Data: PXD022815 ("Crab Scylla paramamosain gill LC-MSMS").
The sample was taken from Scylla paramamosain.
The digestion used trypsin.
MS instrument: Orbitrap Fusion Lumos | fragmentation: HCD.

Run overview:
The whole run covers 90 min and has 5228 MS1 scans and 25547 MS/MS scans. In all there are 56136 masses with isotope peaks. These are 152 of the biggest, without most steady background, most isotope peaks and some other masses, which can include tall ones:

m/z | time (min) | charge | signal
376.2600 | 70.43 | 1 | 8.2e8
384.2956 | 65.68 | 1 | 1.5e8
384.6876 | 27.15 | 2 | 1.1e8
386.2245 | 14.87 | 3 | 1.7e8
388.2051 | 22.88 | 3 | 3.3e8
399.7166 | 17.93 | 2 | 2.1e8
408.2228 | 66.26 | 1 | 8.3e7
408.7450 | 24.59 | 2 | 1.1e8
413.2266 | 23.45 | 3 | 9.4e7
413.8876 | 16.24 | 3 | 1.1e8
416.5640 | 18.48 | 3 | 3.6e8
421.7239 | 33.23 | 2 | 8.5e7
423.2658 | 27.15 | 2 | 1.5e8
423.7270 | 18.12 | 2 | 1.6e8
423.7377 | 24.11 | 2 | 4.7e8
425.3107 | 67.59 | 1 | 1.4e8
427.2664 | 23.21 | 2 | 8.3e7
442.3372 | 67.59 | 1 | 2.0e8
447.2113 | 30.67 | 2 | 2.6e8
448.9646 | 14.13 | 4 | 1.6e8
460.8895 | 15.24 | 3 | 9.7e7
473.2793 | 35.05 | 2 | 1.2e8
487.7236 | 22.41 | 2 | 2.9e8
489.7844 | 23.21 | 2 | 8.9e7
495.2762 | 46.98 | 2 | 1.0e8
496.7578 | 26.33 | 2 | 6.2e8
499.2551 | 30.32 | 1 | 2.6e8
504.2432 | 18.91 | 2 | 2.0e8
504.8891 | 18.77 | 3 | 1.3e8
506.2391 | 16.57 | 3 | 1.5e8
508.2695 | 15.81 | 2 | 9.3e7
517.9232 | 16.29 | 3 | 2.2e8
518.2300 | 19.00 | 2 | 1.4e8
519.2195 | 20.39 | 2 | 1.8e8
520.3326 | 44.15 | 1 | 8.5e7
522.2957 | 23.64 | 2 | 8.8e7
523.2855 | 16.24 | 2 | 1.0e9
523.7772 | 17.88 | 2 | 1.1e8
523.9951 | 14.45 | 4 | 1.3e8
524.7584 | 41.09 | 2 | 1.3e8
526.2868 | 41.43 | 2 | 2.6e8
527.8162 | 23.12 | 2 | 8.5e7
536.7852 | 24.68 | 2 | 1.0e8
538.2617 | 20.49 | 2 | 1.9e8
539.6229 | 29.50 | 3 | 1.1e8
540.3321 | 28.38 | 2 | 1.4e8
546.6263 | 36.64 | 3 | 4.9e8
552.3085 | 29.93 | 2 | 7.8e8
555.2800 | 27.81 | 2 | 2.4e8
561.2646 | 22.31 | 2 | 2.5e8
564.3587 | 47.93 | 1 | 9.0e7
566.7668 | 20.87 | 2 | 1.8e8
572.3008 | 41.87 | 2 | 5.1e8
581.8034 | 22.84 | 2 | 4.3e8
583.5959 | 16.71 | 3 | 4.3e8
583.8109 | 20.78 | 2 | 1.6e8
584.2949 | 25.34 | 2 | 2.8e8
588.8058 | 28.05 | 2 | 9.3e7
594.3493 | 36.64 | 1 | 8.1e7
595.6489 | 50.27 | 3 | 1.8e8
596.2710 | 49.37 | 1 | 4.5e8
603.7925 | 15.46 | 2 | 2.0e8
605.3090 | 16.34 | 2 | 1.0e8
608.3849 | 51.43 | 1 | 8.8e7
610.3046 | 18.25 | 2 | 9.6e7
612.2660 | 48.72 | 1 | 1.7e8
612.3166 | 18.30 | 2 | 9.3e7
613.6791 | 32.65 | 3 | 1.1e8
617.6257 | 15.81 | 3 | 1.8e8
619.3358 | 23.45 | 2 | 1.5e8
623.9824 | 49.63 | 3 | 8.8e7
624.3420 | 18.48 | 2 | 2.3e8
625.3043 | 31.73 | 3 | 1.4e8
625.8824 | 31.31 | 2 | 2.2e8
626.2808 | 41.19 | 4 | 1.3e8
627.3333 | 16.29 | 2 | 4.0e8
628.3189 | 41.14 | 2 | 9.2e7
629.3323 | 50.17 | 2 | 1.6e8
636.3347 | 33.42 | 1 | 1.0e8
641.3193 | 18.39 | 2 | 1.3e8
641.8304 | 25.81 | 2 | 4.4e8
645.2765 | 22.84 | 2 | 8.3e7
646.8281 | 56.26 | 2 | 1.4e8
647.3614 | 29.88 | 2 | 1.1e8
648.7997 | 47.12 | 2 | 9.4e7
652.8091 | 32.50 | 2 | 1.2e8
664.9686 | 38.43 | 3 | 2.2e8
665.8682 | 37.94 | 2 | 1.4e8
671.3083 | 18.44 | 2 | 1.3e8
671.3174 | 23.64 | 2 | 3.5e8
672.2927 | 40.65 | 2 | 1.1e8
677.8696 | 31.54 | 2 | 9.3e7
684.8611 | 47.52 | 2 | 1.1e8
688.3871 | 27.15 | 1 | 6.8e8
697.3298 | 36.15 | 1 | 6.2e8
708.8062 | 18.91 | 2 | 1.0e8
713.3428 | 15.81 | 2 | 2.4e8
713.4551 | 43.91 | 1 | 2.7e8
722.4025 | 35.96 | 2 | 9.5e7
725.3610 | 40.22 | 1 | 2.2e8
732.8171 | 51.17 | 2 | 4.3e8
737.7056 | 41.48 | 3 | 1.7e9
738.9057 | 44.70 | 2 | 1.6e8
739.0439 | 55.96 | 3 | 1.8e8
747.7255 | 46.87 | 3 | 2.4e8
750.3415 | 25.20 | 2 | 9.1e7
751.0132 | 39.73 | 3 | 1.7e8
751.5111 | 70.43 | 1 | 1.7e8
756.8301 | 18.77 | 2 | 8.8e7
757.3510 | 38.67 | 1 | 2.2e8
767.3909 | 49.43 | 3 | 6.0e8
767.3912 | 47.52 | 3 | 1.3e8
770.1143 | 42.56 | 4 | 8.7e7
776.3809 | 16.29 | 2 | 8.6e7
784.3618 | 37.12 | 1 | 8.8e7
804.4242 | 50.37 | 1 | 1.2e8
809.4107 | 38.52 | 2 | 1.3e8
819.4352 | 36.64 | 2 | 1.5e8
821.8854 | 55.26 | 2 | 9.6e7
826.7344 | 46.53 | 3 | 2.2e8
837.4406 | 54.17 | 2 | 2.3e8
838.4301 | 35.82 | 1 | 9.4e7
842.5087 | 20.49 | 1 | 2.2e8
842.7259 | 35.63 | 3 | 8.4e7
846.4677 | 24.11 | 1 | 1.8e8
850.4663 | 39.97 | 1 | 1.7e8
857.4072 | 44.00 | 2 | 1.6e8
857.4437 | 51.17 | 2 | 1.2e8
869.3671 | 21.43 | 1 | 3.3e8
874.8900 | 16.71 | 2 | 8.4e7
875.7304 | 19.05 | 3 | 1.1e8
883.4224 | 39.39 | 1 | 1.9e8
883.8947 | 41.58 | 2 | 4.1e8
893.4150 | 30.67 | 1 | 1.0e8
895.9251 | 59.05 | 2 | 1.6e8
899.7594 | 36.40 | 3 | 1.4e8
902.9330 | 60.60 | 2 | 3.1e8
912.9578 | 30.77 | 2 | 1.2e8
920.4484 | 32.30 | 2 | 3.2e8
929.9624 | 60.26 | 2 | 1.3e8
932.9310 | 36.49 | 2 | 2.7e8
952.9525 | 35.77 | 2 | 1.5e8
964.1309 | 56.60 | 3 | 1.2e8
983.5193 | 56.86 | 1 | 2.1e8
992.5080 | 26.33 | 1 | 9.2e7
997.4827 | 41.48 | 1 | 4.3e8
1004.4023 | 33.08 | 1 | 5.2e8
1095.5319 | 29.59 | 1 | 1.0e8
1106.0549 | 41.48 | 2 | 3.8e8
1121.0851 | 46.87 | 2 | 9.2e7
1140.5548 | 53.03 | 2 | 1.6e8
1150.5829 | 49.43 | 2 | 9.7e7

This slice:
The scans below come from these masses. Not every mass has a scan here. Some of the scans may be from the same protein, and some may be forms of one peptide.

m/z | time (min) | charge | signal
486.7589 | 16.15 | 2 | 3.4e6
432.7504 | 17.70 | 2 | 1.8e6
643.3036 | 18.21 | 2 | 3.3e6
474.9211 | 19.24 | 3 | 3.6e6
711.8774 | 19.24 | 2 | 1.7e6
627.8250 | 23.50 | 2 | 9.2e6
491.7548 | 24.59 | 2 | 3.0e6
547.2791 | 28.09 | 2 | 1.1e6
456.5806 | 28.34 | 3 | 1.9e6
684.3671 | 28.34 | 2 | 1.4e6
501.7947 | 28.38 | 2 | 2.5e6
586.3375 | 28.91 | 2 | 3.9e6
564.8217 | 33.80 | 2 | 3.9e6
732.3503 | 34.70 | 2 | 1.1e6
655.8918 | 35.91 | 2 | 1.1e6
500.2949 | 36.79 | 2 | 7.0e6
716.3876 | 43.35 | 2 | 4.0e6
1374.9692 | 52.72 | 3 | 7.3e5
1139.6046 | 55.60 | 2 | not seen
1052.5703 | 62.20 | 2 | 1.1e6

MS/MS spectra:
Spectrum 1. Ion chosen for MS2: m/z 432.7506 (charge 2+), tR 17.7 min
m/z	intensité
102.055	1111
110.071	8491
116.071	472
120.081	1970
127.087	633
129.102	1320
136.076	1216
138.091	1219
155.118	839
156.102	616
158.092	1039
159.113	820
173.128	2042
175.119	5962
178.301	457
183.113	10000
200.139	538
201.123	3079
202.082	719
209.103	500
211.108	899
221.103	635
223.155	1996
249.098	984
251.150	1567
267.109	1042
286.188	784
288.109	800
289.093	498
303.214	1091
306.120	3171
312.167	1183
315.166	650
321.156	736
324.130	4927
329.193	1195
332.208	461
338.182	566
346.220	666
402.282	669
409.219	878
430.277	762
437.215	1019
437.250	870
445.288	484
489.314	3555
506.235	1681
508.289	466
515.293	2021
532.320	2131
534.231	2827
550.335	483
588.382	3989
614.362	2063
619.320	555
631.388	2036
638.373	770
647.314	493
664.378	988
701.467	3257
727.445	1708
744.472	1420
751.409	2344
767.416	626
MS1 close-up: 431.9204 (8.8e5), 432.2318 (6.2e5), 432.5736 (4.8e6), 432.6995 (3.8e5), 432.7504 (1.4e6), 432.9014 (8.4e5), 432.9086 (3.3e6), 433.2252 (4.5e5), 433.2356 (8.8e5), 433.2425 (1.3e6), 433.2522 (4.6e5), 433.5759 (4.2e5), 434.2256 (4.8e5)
Ranked matches:
1) ISNIVYR	98%
Protein: Laminin subunit beta-1 (O3P69_007682, A0AAW0UY27)
Identified fragments:
mz,ion
136.076,immonium Y
158.092,y1-NH3
173.128,a2
175.119,y1
183.113,b2-H2O
201.123,b2
315.166,b3
321.156,y2-NH3
338.182,y2
437.250,y3
532.320,y4-H2O
550.335,y4
664.378,y5
751.409,y6

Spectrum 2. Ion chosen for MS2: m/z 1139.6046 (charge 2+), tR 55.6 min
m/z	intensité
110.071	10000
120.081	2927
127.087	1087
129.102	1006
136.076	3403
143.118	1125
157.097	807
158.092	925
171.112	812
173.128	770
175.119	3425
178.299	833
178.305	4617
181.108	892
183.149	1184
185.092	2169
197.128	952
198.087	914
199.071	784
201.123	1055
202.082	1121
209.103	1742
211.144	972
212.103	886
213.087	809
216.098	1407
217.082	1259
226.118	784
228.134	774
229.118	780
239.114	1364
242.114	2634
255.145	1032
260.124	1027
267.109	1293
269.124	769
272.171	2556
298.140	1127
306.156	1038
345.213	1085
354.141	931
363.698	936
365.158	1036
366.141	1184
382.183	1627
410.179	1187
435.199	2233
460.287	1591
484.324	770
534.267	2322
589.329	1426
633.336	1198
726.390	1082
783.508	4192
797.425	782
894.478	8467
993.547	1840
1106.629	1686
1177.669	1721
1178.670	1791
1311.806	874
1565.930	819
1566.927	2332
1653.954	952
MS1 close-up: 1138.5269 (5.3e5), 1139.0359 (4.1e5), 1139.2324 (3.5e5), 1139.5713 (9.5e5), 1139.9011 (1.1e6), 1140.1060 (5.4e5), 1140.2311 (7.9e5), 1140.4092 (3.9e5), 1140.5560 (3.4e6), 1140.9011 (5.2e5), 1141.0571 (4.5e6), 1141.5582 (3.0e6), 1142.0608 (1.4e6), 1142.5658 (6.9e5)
Ranked matches:
1) SNAHTDSPSASVLIDSIVLVPR	90%
Protein: Laminin subunit beta-1 (O3P69_007682, A0AAW0UY27)
Identified fragments:
mz,ion
110.071,immonium H
158.092,y1-NH3
175.119,y1
202.082,b2
255.145,y2-NH3
272.171,y2
354.141,internal HTD
382.183,a4
410.179,b4
484.324,y4
783.508,y7
1565.930,y15

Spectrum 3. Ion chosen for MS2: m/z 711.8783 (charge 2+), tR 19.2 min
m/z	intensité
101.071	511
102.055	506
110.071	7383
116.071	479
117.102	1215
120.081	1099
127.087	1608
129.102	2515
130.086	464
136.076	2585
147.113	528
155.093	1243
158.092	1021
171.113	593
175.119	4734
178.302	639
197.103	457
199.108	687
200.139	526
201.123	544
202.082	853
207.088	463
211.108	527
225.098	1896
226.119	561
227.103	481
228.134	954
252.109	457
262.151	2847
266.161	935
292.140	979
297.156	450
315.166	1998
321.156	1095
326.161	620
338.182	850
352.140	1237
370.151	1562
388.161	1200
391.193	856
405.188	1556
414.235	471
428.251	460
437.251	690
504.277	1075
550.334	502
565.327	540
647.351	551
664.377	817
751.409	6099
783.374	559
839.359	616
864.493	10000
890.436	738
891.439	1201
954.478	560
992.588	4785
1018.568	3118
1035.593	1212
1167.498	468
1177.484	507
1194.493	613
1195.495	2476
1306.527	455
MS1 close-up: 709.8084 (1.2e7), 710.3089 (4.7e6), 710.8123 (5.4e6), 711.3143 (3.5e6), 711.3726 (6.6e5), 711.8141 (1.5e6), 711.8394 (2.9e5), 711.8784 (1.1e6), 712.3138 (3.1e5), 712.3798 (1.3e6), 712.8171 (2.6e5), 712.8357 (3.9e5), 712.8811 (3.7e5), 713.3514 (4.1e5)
Relative to scan 1, this peptide measures about 558.26 Da heavier. Recurring here: that scan's y1, y2, y3, y4, y5 and y6.
Ranked matches:
1) YSHK(carb)ISNIVYR	90%
Protein: Laminin subunit beta-1 (O3P69_007682, A0AAW0UY27)
Identified fragments:
mz,ion
110.071,immonium H
136.076,immonium Y
158.092,y1-NH3
175.119,y1
197.103,internal SH-CO
200.139,internal NI-CO
201.123,internal IS
202.082,internal SN
207.088,internal SH-H2O
225.098,internal SH
228.134,internal NI
297.156,internal ISN-H2O
315.166,internal ISN
321.156,y2-NH3
338.182,y2
370.151,b3-H2O
388.161,b3
414.235,internal SNIV
428.251,internal ISNI
437.251,y3
550.334,y4
647.351,y5-NH3
664.377,y5
751.409,y6
864.493,y7
1018.568,y8-NH3
1035.593,y8

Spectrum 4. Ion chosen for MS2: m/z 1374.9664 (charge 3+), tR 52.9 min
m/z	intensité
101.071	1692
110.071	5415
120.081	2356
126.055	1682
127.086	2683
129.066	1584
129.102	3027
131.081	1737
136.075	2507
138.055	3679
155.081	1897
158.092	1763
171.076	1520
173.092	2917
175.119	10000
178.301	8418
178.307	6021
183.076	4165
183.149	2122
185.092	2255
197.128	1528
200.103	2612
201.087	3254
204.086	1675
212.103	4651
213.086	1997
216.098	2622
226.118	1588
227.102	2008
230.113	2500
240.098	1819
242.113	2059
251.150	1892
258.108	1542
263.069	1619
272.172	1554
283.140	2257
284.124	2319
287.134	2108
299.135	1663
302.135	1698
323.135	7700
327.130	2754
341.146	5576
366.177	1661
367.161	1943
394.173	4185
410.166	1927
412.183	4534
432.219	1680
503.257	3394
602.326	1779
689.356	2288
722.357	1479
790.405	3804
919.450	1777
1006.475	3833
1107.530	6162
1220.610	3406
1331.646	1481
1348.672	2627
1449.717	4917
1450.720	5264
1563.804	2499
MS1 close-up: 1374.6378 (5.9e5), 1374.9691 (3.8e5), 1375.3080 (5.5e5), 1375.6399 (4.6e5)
Ranked matches:
1) EAGTAQSGAETAIM(ox)DASDDIGATQNHLTQITSETSVAQER selected as M+2	85%
Protein: Laminin subunit beta-1 (O3P69_007682, A0AAW0UY27)
Identified fragments:
mz,ion
101.071,immonium Q
110.071,immonium H
129.066,internal AG
158.092,y1-NH3
173.092,a2
175.119,y1
183.076,b2-H2O
200.103,internal AQ
201.087,b2
216.098,internal QS
230.113,a3
240.098,b3-H2O
251.150,internal HL
258.108,b3
263.069,internal M(ox)D
284.124,internal AET-H2O
287.134,y2-NH3
302.135,internal AET
341.146,b4-H2O
412.183,b5-H2O
432.219,y3
503.257,y4
602.326,y5
689.356,y6
790.405,y7
919.450,y8
1006.475,y9
1107.530,y10
1220.610,y11
1331.646,y12-NH3
1348.672,y12
1449.717,y13
1450.720,y13 13C

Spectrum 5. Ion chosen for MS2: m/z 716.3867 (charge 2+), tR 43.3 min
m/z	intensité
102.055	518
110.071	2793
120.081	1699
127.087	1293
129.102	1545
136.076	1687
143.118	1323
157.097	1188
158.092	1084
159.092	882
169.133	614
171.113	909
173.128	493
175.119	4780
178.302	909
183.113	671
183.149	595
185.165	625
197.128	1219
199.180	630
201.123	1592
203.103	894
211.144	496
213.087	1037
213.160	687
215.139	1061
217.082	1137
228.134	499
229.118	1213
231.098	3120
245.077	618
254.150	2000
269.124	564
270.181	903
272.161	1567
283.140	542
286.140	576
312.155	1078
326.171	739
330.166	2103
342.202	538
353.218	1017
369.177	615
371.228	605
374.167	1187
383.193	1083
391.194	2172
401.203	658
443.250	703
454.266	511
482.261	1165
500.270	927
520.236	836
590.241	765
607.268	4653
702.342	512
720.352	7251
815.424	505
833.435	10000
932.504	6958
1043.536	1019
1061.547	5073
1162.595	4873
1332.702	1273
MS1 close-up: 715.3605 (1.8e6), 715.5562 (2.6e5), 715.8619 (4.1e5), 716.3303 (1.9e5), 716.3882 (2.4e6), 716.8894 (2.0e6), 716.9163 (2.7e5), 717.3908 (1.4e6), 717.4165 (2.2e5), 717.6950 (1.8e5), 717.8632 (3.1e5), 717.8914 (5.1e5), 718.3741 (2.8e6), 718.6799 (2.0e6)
Ranked matches:
1) VGLTEVIISESER	99%
Protein: Laminin subunit beta-1 (O3P69_007682, A0AAW0UY27)
Identified fragments:
mz,ion
102.055,immonium E
129.102,a2
143.118,internal GL-CO
157.097,b2
158.092,y1-NH3
171.113,internal GL
173.128,internal IS-CO
175.119,y1
183.113,internal IS-H2O
185.165,internal VI-CO
197.128,internal LT-H2O
201.123,internal IS
203.103,internal TE-CO
213.087,internal TE-H2O
213.160,internal VI
215.139,internal LT
217.082,internal SE
229.118,internal EV
231.098,internal TE
254.150,internal GLT-H2O
270.181,b3
272.161,internal GLT
312.155,internal TEV-H2O
330.166,internal TEV
342.202,internal EVI
353.218,b4-H2O
371.228,b4
374.167,y3-NH3
391.194,y3
401.203,internal GLTE
443.250,internal LTEV
482.261,b5-H2O
500.270,b5
520.236,y4
590.241,y5-NH3
607.268,y5
702.342,y6-H2O
720.352,y6
815.424,y7-H2O
833.435,y7
932.504,y8
1043.536,y9-H2O
1061.547,y9
1162.595,y10
1332.702,y12

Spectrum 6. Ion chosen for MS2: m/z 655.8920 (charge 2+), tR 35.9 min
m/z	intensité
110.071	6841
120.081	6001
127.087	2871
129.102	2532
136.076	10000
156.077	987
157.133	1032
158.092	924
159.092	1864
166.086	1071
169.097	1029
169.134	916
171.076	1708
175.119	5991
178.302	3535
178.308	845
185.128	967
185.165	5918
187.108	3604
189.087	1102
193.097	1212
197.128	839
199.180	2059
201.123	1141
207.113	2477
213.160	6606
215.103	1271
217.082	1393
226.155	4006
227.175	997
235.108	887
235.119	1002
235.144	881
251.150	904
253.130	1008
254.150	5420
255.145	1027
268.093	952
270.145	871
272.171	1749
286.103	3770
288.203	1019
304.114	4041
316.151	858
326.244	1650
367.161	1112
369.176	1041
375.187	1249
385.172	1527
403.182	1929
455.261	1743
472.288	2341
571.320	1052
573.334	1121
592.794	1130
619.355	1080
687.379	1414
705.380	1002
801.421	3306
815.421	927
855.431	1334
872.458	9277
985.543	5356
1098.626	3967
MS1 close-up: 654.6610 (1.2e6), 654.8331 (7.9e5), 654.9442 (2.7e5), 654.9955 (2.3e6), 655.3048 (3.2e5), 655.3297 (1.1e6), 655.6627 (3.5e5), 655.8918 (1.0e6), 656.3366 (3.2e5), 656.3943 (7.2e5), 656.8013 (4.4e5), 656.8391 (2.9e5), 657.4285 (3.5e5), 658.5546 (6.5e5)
Ranked matches:
1) LVIIANNTPSLR	99%
Protein: Large ribosomal subunit protein eL30 (O3P69_004423, A0AAW0UBX9)
Identified fragments:
mz,ion
158.092,y1-NH3
175.119,y1
185.165,a2
213.160,b2
288.203,y2
326.244,b3
455.261,y4-NH3
472.288,y4
573.334,y5
687.379,y6
801.421,y7
855.431,y8-NH3
872.458,y8
985.543,y9
1098.626,y10

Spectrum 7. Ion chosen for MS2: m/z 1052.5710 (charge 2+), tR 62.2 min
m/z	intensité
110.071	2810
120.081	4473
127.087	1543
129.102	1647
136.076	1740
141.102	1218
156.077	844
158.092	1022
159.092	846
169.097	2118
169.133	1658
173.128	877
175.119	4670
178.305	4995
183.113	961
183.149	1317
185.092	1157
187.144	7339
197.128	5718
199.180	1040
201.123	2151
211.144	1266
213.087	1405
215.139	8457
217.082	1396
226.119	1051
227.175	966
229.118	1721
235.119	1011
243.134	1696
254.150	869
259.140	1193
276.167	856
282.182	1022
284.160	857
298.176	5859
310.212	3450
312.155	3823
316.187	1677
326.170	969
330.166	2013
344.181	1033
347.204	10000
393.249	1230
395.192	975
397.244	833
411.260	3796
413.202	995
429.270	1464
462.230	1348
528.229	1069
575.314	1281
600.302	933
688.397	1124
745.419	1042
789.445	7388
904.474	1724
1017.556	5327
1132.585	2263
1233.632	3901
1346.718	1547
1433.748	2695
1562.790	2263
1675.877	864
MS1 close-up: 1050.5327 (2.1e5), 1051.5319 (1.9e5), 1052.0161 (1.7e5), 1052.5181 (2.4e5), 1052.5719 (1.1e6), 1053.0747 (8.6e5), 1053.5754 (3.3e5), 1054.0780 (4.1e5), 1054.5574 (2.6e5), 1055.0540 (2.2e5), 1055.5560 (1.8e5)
Ranked matches:
1) ITLTIESLTDIDTIIDATR	99%
Protein: Laminin subunit beta-1 (O3P69_007682, A0AAW0UY27)
Identified fragments:
mz,ion
158.092,y1-NH3
173.128,internal SL-CO
175.119,y1
183.113,internal SL-H2O
187.144,a2
197.128,b2-H2O
199.180,internal II-CO
201.123,internal SL
215.139,b2
217.082,internal ES
227.175,internal II
229.118,internal DI
243.134,internal IE
259.140,y2-NH3
276.167,y2
298.176,internal TLT-H2O
310.212,b3-H2O
312.155,internal IES-H2O
316.187,internal TLT
326.170,internal TIE-H2O
330.166,internal IES
344.181,internal TIE
347.204,y3
411.260,b4-H2O
429.270,b4
462.230,y4
575.314,y5
688.397,y6
789.445,y7
904.474,y8
1017.556,y9
1132.585,y10
1233.632,y11
1346.718,y12
1433.748,y13
1562.790,y14
1675.877,y15

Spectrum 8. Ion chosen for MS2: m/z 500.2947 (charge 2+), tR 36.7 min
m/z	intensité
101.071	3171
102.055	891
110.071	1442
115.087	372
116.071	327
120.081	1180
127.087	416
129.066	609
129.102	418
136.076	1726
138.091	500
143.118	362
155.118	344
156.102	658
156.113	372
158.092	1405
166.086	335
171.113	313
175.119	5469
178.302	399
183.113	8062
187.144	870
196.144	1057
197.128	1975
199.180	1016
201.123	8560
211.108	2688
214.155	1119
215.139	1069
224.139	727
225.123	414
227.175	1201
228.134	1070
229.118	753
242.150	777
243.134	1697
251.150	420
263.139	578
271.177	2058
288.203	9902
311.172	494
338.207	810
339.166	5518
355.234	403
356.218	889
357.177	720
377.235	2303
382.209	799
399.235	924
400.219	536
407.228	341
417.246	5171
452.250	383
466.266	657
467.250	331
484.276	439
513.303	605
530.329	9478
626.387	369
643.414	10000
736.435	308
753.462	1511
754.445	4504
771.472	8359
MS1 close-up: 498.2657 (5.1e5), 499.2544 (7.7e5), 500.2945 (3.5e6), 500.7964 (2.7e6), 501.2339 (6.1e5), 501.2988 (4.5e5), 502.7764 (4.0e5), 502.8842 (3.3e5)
Ranked matches:
1) EVQLLEIR	99%
Protein: Laminin subunit beta-1 (O3P69_007682, A0AAW0UY27)
Identified fragments:
mz,ion
101.071,immonium Q
102.055,a1
158.092,y1-NH3
175.119,y1
199.180,internal LL-CO
201.123,a2
211.108,b2-H2O
214.155,internal QL-CO
215.139,internal LE-CO
225.123,internal LE-H2O
227.175,internal LL
228.134,internal VQ
229.118,b2
242.150,internal QL
243.134,internal LE
271.177,y2-NH3
288.203,y2
338.207,internal LLE-H2O
339.166,b3-H2O
355.234,internal QLL
356.218,internal LLE
357.177,b3
377.235,y6-H2O 2+
399.235,y3-H2O
400.219,y3-NH3
417.246,y3
452.250,b4-H2O
484.276,internal QLLE
513.303,y4-NH3
530.329,y4
626.387,y5-NH3
643.414,y5
753.462,y6-H2O
754.445,y6-NH3
771.472,y6

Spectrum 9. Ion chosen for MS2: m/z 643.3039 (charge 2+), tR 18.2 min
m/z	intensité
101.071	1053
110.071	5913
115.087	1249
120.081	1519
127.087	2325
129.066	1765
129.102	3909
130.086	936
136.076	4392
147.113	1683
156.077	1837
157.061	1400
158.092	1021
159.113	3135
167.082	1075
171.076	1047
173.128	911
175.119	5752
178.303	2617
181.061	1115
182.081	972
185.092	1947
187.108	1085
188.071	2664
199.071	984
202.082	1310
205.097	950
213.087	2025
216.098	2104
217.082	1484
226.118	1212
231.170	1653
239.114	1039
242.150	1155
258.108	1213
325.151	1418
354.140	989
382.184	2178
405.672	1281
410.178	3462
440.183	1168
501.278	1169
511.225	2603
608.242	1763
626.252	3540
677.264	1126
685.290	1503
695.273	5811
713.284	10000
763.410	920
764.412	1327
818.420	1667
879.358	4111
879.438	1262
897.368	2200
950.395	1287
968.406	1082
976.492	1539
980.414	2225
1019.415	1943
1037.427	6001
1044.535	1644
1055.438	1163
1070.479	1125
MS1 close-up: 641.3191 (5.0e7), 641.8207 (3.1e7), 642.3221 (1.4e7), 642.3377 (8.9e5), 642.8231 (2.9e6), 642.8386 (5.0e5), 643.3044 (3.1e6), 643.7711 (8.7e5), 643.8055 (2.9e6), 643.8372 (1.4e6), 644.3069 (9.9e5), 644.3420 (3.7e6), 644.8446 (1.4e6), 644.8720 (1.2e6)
Ranked matches:
1) SNAHTDSPSASVL	99%
Protein: Laminin subunit beta-1 (O3P69_007682, A0AAW0UY27)
Identified fragments:
mz,ion
110.071,immonium H
159.113,internal SV-CO
167.082,internal SP-H2O
185.092,internal SP
187.108,internal SV
199.071,internal TD-H2O
202.082,b2
217.082,internal TD
231.170,y2
239.114,internal HT
354.140,internal HTD
382.184,a4
405.672,b8 2+
410.178,b4
440.183,b9-H2O 2+
511.225,b5
608.242,b6-H2O
626.252,b6
685.290,a7
695.273,b7-H2O
713.284,b7
879.358,b9-H2O
897.368,b9
950.395,b10-H2O
968.406,b10
1037.427,b11-H2O
1055.438,b11

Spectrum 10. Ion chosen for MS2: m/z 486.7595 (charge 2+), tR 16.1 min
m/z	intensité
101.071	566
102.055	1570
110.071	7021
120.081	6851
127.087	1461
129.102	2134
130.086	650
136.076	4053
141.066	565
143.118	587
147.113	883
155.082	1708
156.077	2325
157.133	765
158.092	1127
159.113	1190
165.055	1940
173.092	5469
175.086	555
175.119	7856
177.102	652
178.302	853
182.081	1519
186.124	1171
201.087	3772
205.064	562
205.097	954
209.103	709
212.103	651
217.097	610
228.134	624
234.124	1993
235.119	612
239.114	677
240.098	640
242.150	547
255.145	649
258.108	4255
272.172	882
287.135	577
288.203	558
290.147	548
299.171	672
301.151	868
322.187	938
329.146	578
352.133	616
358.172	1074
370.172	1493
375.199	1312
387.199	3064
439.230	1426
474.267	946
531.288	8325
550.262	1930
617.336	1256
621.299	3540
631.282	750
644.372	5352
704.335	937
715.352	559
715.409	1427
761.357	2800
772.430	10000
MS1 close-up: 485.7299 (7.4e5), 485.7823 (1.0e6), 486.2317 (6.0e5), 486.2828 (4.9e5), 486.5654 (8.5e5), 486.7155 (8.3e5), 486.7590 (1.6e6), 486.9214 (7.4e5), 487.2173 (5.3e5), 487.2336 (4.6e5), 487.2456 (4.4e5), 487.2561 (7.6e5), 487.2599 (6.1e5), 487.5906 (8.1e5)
Ranked matches:
1) AEGALGVAER	99%
Protein: Laminin subunit beta-1 (O3P69_007682, A0AAW0UY27)
Identified fragments:
mz,ion
102.055,immonium E
158.092,y1-NH3
173.092,a2
175.119,y1
201.087,b2
228.134,internal GVA
240.098,b3-H2O
242.150,internal GAL
258.108,b3
287.135,y2-NH3
299.171,internal GALG
301.151,a4
329.146,b4
358.172,y3-NH3
375.199,y3
474.267,y4
531.288,y5
644.372,y6
715.409,y7
772.430,y8
Likely also present: FGM(ox)AYPDR (2+), giving b2 205.097, y2 290.147, b3 352.133, y3 387.199, y4 550.262, y5 621.299

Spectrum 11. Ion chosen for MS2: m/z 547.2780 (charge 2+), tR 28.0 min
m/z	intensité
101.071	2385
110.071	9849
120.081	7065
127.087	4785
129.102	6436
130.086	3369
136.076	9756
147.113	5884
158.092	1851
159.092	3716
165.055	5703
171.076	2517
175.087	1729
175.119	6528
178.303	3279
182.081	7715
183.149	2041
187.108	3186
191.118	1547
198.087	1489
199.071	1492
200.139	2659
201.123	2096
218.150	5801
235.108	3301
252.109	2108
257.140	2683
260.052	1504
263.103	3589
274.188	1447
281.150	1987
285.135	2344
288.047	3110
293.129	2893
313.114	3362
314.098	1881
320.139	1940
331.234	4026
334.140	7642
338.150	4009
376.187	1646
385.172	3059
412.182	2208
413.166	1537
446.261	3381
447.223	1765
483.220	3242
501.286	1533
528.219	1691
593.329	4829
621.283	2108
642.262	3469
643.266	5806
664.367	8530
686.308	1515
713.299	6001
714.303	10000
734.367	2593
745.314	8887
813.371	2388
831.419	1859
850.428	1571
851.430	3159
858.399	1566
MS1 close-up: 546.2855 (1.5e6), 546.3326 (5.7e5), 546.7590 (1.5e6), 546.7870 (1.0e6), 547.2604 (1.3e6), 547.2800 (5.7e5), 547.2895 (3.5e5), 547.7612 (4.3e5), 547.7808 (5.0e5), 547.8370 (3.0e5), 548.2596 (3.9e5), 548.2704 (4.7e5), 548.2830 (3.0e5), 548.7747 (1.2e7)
Ranked matches:
1) QSDVAFDLAK	99%
Protein: Laminin subunit beta-1 (O3P69_007682, A0AAW0UY27)
Identified fragments:
mz,ion
101.071,a1
120.081,immonium F
129.102,y1-H2O
130.086,y1-NH3
147.113,y1
198.087,b2-H2O
199.071,b2-NH3
200.139,y2-H2O
201.123,y2-NH3
218.150,y2
313.114,b3-H2O
314.098,b3-NH3
331.234,y3
334.140,internal AFD
376.187,internal FDL
412.182,b4-H2O
413.166,b4-NH3
446.261,y4
447.223,internal AFDL
483.220,b5-H2O
593.329,y5
664.367,y6
745.314,b7-H2O
858.399,b8-H2O

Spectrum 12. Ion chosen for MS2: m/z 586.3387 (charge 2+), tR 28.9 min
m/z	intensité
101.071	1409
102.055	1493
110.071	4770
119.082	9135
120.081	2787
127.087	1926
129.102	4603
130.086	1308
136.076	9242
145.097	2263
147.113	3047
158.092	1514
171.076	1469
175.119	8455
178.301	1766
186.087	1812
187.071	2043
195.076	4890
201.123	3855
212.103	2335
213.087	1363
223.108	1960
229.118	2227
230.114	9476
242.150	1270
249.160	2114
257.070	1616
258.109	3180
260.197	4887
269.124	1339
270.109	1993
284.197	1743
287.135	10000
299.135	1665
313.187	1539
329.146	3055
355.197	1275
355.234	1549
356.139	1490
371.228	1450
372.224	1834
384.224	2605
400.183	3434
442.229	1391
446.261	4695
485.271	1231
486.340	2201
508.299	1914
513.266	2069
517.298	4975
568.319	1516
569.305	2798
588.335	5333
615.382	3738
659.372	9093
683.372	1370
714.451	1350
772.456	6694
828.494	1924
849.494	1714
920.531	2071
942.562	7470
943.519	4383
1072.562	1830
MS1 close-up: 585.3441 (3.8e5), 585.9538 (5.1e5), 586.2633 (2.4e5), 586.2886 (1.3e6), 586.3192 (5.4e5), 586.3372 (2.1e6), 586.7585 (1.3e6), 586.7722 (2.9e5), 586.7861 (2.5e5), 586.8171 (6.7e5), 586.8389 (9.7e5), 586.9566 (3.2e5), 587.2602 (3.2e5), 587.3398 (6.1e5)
Ranked matches:
1) TQGLIAAAGEIK	99%
Protein: Laminin subunit beta-1 (O3P69_007682, A0AAW0UY27)
Identified fragments:
mz,ion
101.071,immonium Q
102.055,immonium E
129.102,y1-H2O
130.086,y1-NH3
147.113,y1
212.103,b2-H2O
213.087,b2-NH3
230.114,b2
258.109,internal AGE
260.197,y2
269.124,b3-H2O
270.109,b3-NH3
284.197,internal GLI
287.135,b3
329.146,internal AAGE
355.234,internal GLIA
371.228,y3-H2O
446.261,y4
517.298,y5
588.335,y6
659.372,y7
772.456,y8
942.562,y10

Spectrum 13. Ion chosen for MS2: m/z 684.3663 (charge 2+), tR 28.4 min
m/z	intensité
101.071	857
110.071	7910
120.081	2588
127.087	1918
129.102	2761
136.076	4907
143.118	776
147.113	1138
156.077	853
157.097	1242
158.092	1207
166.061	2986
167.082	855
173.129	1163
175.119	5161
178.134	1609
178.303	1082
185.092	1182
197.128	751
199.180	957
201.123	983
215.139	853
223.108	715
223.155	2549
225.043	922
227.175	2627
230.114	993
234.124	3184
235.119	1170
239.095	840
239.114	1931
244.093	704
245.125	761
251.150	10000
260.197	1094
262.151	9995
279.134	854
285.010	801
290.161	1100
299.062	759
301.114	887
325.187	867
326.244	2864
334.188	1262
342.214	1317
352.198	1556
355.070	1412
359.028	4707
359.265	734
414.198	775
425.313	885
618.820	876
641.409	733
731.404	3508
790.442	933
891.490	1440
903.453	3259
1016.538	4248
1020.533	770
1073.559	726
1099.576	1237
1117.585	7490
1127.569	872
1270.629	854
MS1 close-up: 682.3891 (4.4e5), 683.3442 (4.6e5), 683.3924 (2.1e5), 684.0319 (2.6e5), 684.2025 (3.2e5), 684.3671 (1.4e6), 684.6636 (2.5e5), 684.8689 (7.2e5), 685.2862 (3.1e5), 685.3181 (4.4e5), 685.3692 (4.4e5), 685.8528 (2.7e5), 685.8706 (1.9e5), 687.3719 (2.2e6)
Ranked matches:
1) LHTLGDQLLDSR	99%
Protein: Laminin subunit beta-1 (O3P69_007682, A0AAW0UY27)
Identified fragments:
mz,ion
101.071,immonium Q
110.071,immonium H
158.092,y1-NH3
175.119,y1
197.128,internal TL-H2O
199.180,internal LL-CO
215.139,internal TL
223.155,a2
227.175,internal LL
239.114,internal HT
244.093,internal DQ
245.125,y2-NH3
251.150,b2
262.151,y2
301.114,internal GDQ
334.188,b3-H2O
352.198,b3
414.198,internal LGDQ
618.820,y11-H2O 2+
731.404,y6
903.453,y8
1016.538,y9
1099.576,y10-H2O
1117.585,y10

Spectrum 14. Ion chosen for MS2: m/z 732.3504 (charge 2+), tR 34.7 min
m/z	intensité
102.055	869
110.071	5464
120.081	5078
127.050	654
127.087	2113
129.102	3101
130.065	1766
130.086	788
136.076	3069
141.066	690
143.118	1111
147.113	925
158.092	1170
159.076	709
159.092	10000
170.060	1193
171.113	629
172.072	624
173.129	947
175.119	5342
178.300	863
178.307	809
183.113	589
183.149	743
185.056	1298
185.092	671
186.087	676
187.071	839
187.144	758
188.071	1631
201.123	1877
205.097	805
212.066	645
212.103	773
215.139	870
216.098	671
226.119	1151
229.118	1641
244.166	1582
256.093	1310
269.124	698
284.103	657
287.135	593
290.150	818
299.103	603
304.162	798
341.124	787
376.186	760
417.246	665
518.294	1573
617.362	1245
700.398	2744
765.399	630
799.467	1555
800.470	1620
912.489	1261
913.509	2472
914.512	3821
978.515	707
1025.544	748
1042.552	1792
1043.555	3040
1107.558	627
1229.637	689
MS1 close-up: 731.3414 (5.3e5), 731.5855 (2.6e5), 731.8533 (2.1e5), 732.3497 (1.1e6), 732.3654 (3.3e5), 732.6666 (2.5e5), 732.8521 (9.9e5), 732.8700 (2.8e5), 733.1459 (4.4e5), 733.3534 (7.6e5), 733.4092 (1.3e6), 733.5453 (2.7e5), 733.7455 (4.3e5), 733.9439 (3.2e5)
Ranked matches:
1) GNWENVM(ox)VTIER	99%
Protein: Laminin subunit beta-1 (O3P69_007682, A0AAW0UY27)
Identified fragments:
mz,ion
102.055,immonium E
158.092,y1-NH3
159.092,immonium W
172.072,b2
175.119,y1
287.135,y2-NH3
304.162,y2
341.124,b3-NH3
417.246,y3
518.294,y4
617.362,y5
700.398,y6-CH4SO
799.467,y7-CH4SO
913.509,y8-CH4SO
1042.552,y9-CH4SO

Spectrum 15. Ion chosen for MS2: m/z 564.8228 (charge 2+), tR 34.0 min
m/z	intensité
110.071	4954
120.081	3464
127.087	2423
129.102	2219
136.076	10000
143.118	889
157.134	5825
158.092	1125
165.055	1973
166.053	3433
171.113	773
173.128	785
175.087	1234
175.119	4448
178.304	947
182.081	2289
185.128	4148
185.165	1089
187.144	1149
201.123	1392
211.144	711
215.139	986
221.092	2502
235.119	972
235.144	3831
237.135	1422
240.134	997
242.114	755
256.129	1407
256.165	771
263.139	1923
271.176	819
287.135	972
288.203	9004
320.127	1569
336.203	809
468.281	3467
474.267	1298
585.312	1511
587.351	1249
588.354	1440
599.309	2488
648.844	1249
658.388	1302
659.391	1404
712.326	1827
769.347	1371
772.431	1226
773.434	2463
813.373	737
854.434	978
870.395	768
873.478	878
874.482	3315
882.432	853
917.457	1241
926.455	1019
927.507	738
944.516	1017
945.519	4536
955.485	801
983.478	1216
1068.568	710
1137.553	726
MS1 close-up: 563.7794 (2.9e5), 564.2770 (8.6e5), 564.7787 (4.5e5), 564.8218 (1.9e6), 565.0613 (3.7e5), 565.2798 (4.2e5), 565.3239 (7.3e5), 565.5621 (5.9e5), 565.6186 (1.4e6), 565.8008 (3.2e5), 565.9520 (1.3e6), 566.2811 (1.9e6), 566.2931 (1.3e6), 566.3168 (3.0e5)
Ranked matches:
1) ALATNALADLR	99%
Protein: Laminin subunit beta-1 (O3P69_007682, A0AAW0UY27)
Identified fragments:
mz,ion
157.134,a2
158.092,y1-NH3
175.119,y1
185.128,b2
256.165,b3
271.176,y2-NH3
287.135,internal ATN
288.203,y2
474.267,y4
587.351,y5
658.388,y6
772.431,y7
873.478,y8
944.516,y9

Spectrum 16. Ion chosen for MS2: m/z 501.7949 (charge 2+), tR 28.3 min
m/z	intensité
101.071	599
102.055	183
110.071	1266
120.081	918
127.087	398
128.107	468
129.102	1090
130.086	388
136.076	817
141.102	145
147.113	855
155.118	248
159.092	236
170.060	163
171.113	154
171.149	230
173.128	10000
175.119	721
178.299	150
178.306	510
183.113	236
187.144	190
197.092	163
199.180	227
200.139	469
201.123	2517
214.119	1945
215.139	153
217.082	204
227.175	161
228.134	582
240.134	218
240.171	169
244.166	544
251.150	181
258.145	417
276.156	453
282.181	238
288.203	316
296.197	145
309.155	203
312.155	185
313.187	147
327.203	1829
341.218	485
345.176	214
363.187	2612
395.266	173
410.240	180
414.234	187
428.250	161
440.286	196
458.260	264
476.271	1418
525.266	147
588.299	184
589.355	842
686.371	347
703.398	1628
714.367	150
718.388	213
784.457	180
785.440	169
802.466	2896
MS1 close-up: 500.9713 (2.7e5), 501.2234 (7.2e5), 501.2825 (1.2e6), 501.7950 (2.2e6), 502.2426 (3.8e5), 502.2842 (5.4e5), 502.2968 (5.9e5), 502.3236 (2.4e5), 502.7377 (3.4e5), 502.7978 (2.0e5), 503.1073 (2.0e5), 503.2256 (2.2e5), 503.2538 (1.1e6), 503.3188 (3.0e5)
Ranked matches:
1) TVVNLLSEK	99%
Protein: Laminin subunit beta-1 (O3P69_007682, A0AAW0UY27)
Identified fragments:
mz,ion
102.055,immonium E
129.102,y1-H2O
130.086,y1-NH3
147.113,y1
173.128,a2
183.113,b2-H2O
199.180,internal LL-CO
200.139,internal NL-CO
201.123,b2
214.119,internal VN
217.082,internal SE
227.175,internal LL
228.134,internal NL
258.145,y2-H2O
276.156,y2
282.181,b3-H2O
313.187,internal VVN
327.203,internal VNL
341.218,internal NLL
345.176,y3-H2O
363.187,y3
414.234,b4
428.250,internal NLLS
440.286,internal VNLL
458.260,y4-H2O
476.271,y4
589.355,y5
686.371,y6-NH3
703.398,y6
784.457,y7-H2O
785.440,y7-NH3
802.466,y7

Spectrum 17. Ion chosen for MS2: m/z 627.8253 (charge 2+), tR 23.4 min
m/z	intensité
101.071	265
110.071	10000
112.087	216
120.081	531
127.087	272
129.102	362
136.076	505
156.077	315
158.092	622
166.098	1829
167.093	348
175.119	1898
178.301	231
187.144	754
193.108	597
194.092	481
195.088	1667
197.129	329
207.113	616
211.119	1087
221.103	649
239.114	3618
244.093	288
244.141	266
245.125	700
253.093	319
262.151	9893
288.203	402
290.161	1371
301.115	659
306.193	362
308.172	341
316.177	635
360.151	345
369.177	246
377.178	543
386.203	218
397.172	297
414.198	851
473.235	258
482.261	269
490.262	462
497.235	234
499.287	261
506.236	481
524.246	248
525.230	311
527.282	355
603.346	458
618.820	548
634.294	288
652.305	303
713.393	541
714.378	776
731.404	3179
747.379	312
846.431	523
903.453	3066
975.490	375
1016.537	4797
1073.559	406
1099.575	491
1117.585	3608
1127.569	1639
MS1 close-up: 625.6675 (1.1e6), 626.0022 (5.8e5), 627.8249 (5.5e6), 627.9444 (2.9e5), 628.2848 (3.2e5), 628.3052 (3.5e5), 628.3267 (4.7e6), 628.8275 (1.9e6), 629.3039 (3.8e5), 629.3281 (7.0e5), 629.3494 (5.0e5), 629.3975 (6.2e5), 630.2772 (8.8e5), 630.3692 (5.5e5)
Relative to scan 13, the neutral mass is about 113.08 Da lighter. The peaks in common include scan 13's y1, y2, y6, y8, y9 and y10. Moved by the same mass: that scan's b3 to 239.114 (b2 here).
Ranked matches:
1) HTLGDQLLDSR	99%
Protein: Laminin subunit beta-1 (O3P69_007682, A0AAW0UY27)
Identified fragments:
mz,ion
101.071,immonium Q
110.071,immonium H
112.087,immonium R-NH3
158.092,y1-NH3
175.119,y1
211.119,a2
221.103,b2-H2O
239.114,b2
244.093,internal DQ
244.141,y2-H2O
245.125,y2-NH3
262.151,y2
301.115,internal GDQ
360.151,y3-NH3
377.178,y3
414.198,internal LGDQ
473.235,y4-NH3
490.262,y4
506.236,b5-H2O
524.246,b5
603.346,y5
618.820,precursor-H2O 2+
634.294,b6-H2O
652.305,b6
713.393,y6-H2O
714.378,y6-NH3
731.404,y6
747.379,b7-H2O
846.431,y7
903.453,y8
975.490,b9-H2O
1016.537,y9
1099.575,y10-H2O
1117.585,y10

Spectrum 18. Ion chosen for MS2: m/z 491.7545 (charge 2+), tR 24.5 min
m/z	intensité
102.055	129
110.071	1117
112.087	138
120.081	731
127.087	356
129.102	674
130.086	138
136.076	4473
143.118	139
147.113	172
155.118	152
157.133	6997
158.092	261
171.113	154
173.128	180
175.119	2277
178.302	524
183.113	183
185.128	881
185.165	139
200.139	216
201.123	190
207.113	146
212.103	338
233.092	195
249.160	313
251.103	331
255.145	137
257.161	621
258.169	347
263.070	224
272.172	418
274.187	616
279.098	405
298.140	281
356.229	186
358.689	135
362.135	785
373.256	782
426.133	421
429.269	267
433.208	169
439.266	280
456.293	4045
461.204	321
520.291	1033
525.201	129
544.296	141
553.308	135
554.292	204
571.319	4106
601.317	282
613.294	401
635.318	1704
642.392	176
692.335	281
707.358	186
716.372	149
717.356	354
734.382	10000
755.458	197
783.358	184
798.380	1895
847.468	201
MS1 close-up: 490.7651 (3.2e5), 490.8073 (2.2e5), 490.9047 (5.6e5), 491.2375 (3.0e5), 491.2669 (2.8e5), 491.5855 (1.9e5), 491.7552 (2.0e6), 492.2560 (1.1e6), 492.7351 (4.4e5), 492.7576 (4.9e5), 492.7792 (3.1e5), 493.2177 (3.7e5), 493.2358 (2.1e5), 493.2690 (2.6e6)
Ranked matches:
1) AIYDM(ox)VVR	99%
Protein: Laminin subunit beta-1 (O3P69_007682, A0AAW0UY27)
Identified fragments:
mz,ion
112.087,immonium R-NH3
136.076,immonium Y
157.133,a2
158.092,y1-NH3
175.119,y1
185.128,b2
251.103,internal YD-CO
257.161,y2-NH3
263.070,internal DM(ox)
274.187,y2
279.098,internal YD
356.229,y3-NH3
362.135,internal DM(ox)V
373.256,y3
426.133,internal YDM(ox)
456.293,y4-CH4SO
461.204,internal DM(ox)VV
520.291,y4
525.201,internal YDM(ox)V
571.319,y5-CH4SO
635.318,y5
734.382,y6-CH4SO
798.380,y6
847.468,y7-CH4SO

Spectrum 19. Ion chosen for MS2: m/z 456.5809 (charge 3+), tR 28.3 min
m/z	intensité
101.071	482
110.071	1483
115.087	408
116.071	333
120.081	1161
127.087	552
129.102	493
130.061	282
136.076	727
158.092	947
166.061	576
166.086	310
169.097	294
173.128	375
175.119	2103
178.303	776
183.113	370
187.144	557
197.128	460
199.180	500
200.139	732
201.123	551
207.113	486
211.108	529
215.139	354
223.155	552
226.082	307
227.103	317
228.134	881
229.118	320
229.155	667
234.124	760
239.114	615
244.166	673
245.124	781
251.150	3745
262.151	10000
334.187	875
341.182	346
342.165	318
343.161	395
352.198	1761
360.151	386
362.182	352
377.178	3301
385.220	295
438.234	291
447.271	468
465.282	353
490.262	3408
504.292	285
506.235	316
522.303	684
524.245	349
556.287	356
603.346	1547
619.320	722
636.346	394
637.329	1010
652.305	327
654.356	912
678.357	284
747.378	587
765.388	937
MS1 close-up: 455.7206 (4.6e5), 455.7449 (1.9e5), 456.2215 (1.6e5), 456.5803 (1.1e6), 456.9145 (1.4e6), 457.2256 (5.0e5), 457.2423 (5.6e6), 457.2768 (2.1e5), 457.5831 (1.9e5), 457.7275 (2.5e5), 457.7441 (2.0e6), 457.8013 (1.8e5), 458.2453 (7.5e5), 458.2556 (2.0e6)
The same neutral mass as scan 13, at another charge and at about the same time. Shared peaks include scan 13's b2, b3, y1 and y2.
Ranked matches:
1) LHTLGDQLLDSR	99%
Protein: Laminin subunit beta-1 (O3P69_007682, A0AAW0UY27)
Identified fragments:
mz,ion
101.071,immonium Q
110.071,immonium H
158.092,y1-NH3
175.119,y1
187.144,internal TL-CO
197.128,internal TL-H2O
201.123,internal LD-CO
215.139,internal TL
223.155,a2
229.118,internal LD
239.114,internal HT
245.124,y2-NH3
251.150,b2
262.151,y2
334.187,b3-H2O
352.198,b3
360.151,y3-NH3
377.178,y3
447.271,b4-H2O
465.282,b4
490.262,y4
504.292,b5-H2O
522.303,b5
603.346,y5
619.320,b6-H2O
637.329,b6
747.378,b7-H2O
765.388,b7

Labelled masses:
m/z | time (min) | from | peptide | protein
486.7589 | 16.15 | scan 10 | AEGALGVAER | Laminin subunit beta-1 (A0AAW0UY27)
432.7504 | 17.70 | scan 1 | ISNIVYR | Laminin subunit beta-1 (A0AAW0UY27)
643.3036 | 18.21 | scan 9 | SNAHTDSPSASVL | Laminin subunit beta-1 (A0AAW0UY27)
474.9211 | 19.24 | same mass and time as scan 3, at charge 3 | YSHK(carb)ISNIVYR | Laminin subunit beta-1 (A0AAW0UY27)
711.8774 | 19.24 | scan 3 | YSHK(carb)ISNIVYR | Laminin subunit beta-1 (A0AAW0UY27)
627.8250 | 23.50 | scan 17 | HTLGDQLLDSR | Laminin subunit beta-1 (A0AAW0UY27)
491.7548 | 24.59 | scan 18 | AIYDM(ox)VVR | Laminin subunit beta-1 (A0AAW0UY27)
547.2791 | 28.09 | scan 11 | QSDVAFDLAK | Laminin subunit beta-1 (A0AAW0UY27)
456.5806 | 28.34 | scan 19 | LHTLGDQLLDSR | Laminin subunit beta-1 (A0AAW0UY27)
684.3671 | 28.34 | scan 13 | LHTLGDQLLDSR | Laminin subunit beta-1 (A0AAW0UY27)
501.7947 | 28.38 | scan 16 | TVVNLLSEK | Laminin subunit beta-1 (A0AAW0UY27)
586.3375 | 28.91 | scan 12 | TQGLIAAAGEIK | Laminin subunit beta-1 (A0AAW0UY27)
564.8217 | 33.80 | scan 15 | ALATNALADLR | Laminin subunit beta-1 (A0AAW0UY27)
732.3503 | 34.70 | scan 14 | GNWENVM(ox)VTIER | Laminin subunit beta-1 (A0AAW0UY27)
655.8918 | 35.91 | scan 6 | LVIIANNTPSLR | Large ribosomal subunit protein eL30 (A0AAW0UBX9)
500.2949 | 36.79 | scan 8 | EVQLLEIR | Laminin subunit beta-1 (A0AAW0UY27)
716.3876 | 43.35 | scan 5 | VGLTEVIISESER | Laminin subunit beta-1 (A0AAW0UY27)
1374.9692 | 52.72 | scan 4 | EAGTAQSGAETAIM(ox)DASDDIGATQNHLTQITSETSVAQER selected as M+2 | Laminin subunit beta-1 (A0AAW0UY27)
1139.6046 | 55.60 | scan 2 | SNAHTDSPSASVLIDSIVLVPR | Laminin subunit beta-1 (A0AAW0UY27)
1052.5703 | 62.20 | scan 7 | ITLTIESLTDIDTIIDATR | Laminin subunit beta-1 (A0AAW0UY27)

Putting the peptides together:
- Scans 1, 2, 3, 4, 5, 7, 8, 9, 10, 11, 12, 13, 14, 15, 16, 17, 18 and 19: 17 peptides of Laminin subunit beta-1 (O3P69_007682, A0AAW0UY27). These scans cover residues 428-438, 577-588, 598-605, 990-1001, 1055-1076, 1565-1576, 1648-1658, 1704-1716, 1831-1840, 1907-1925, 1945-1954, 1961-2000, 2007-2014 and 2059-2067 of its 2149 residues.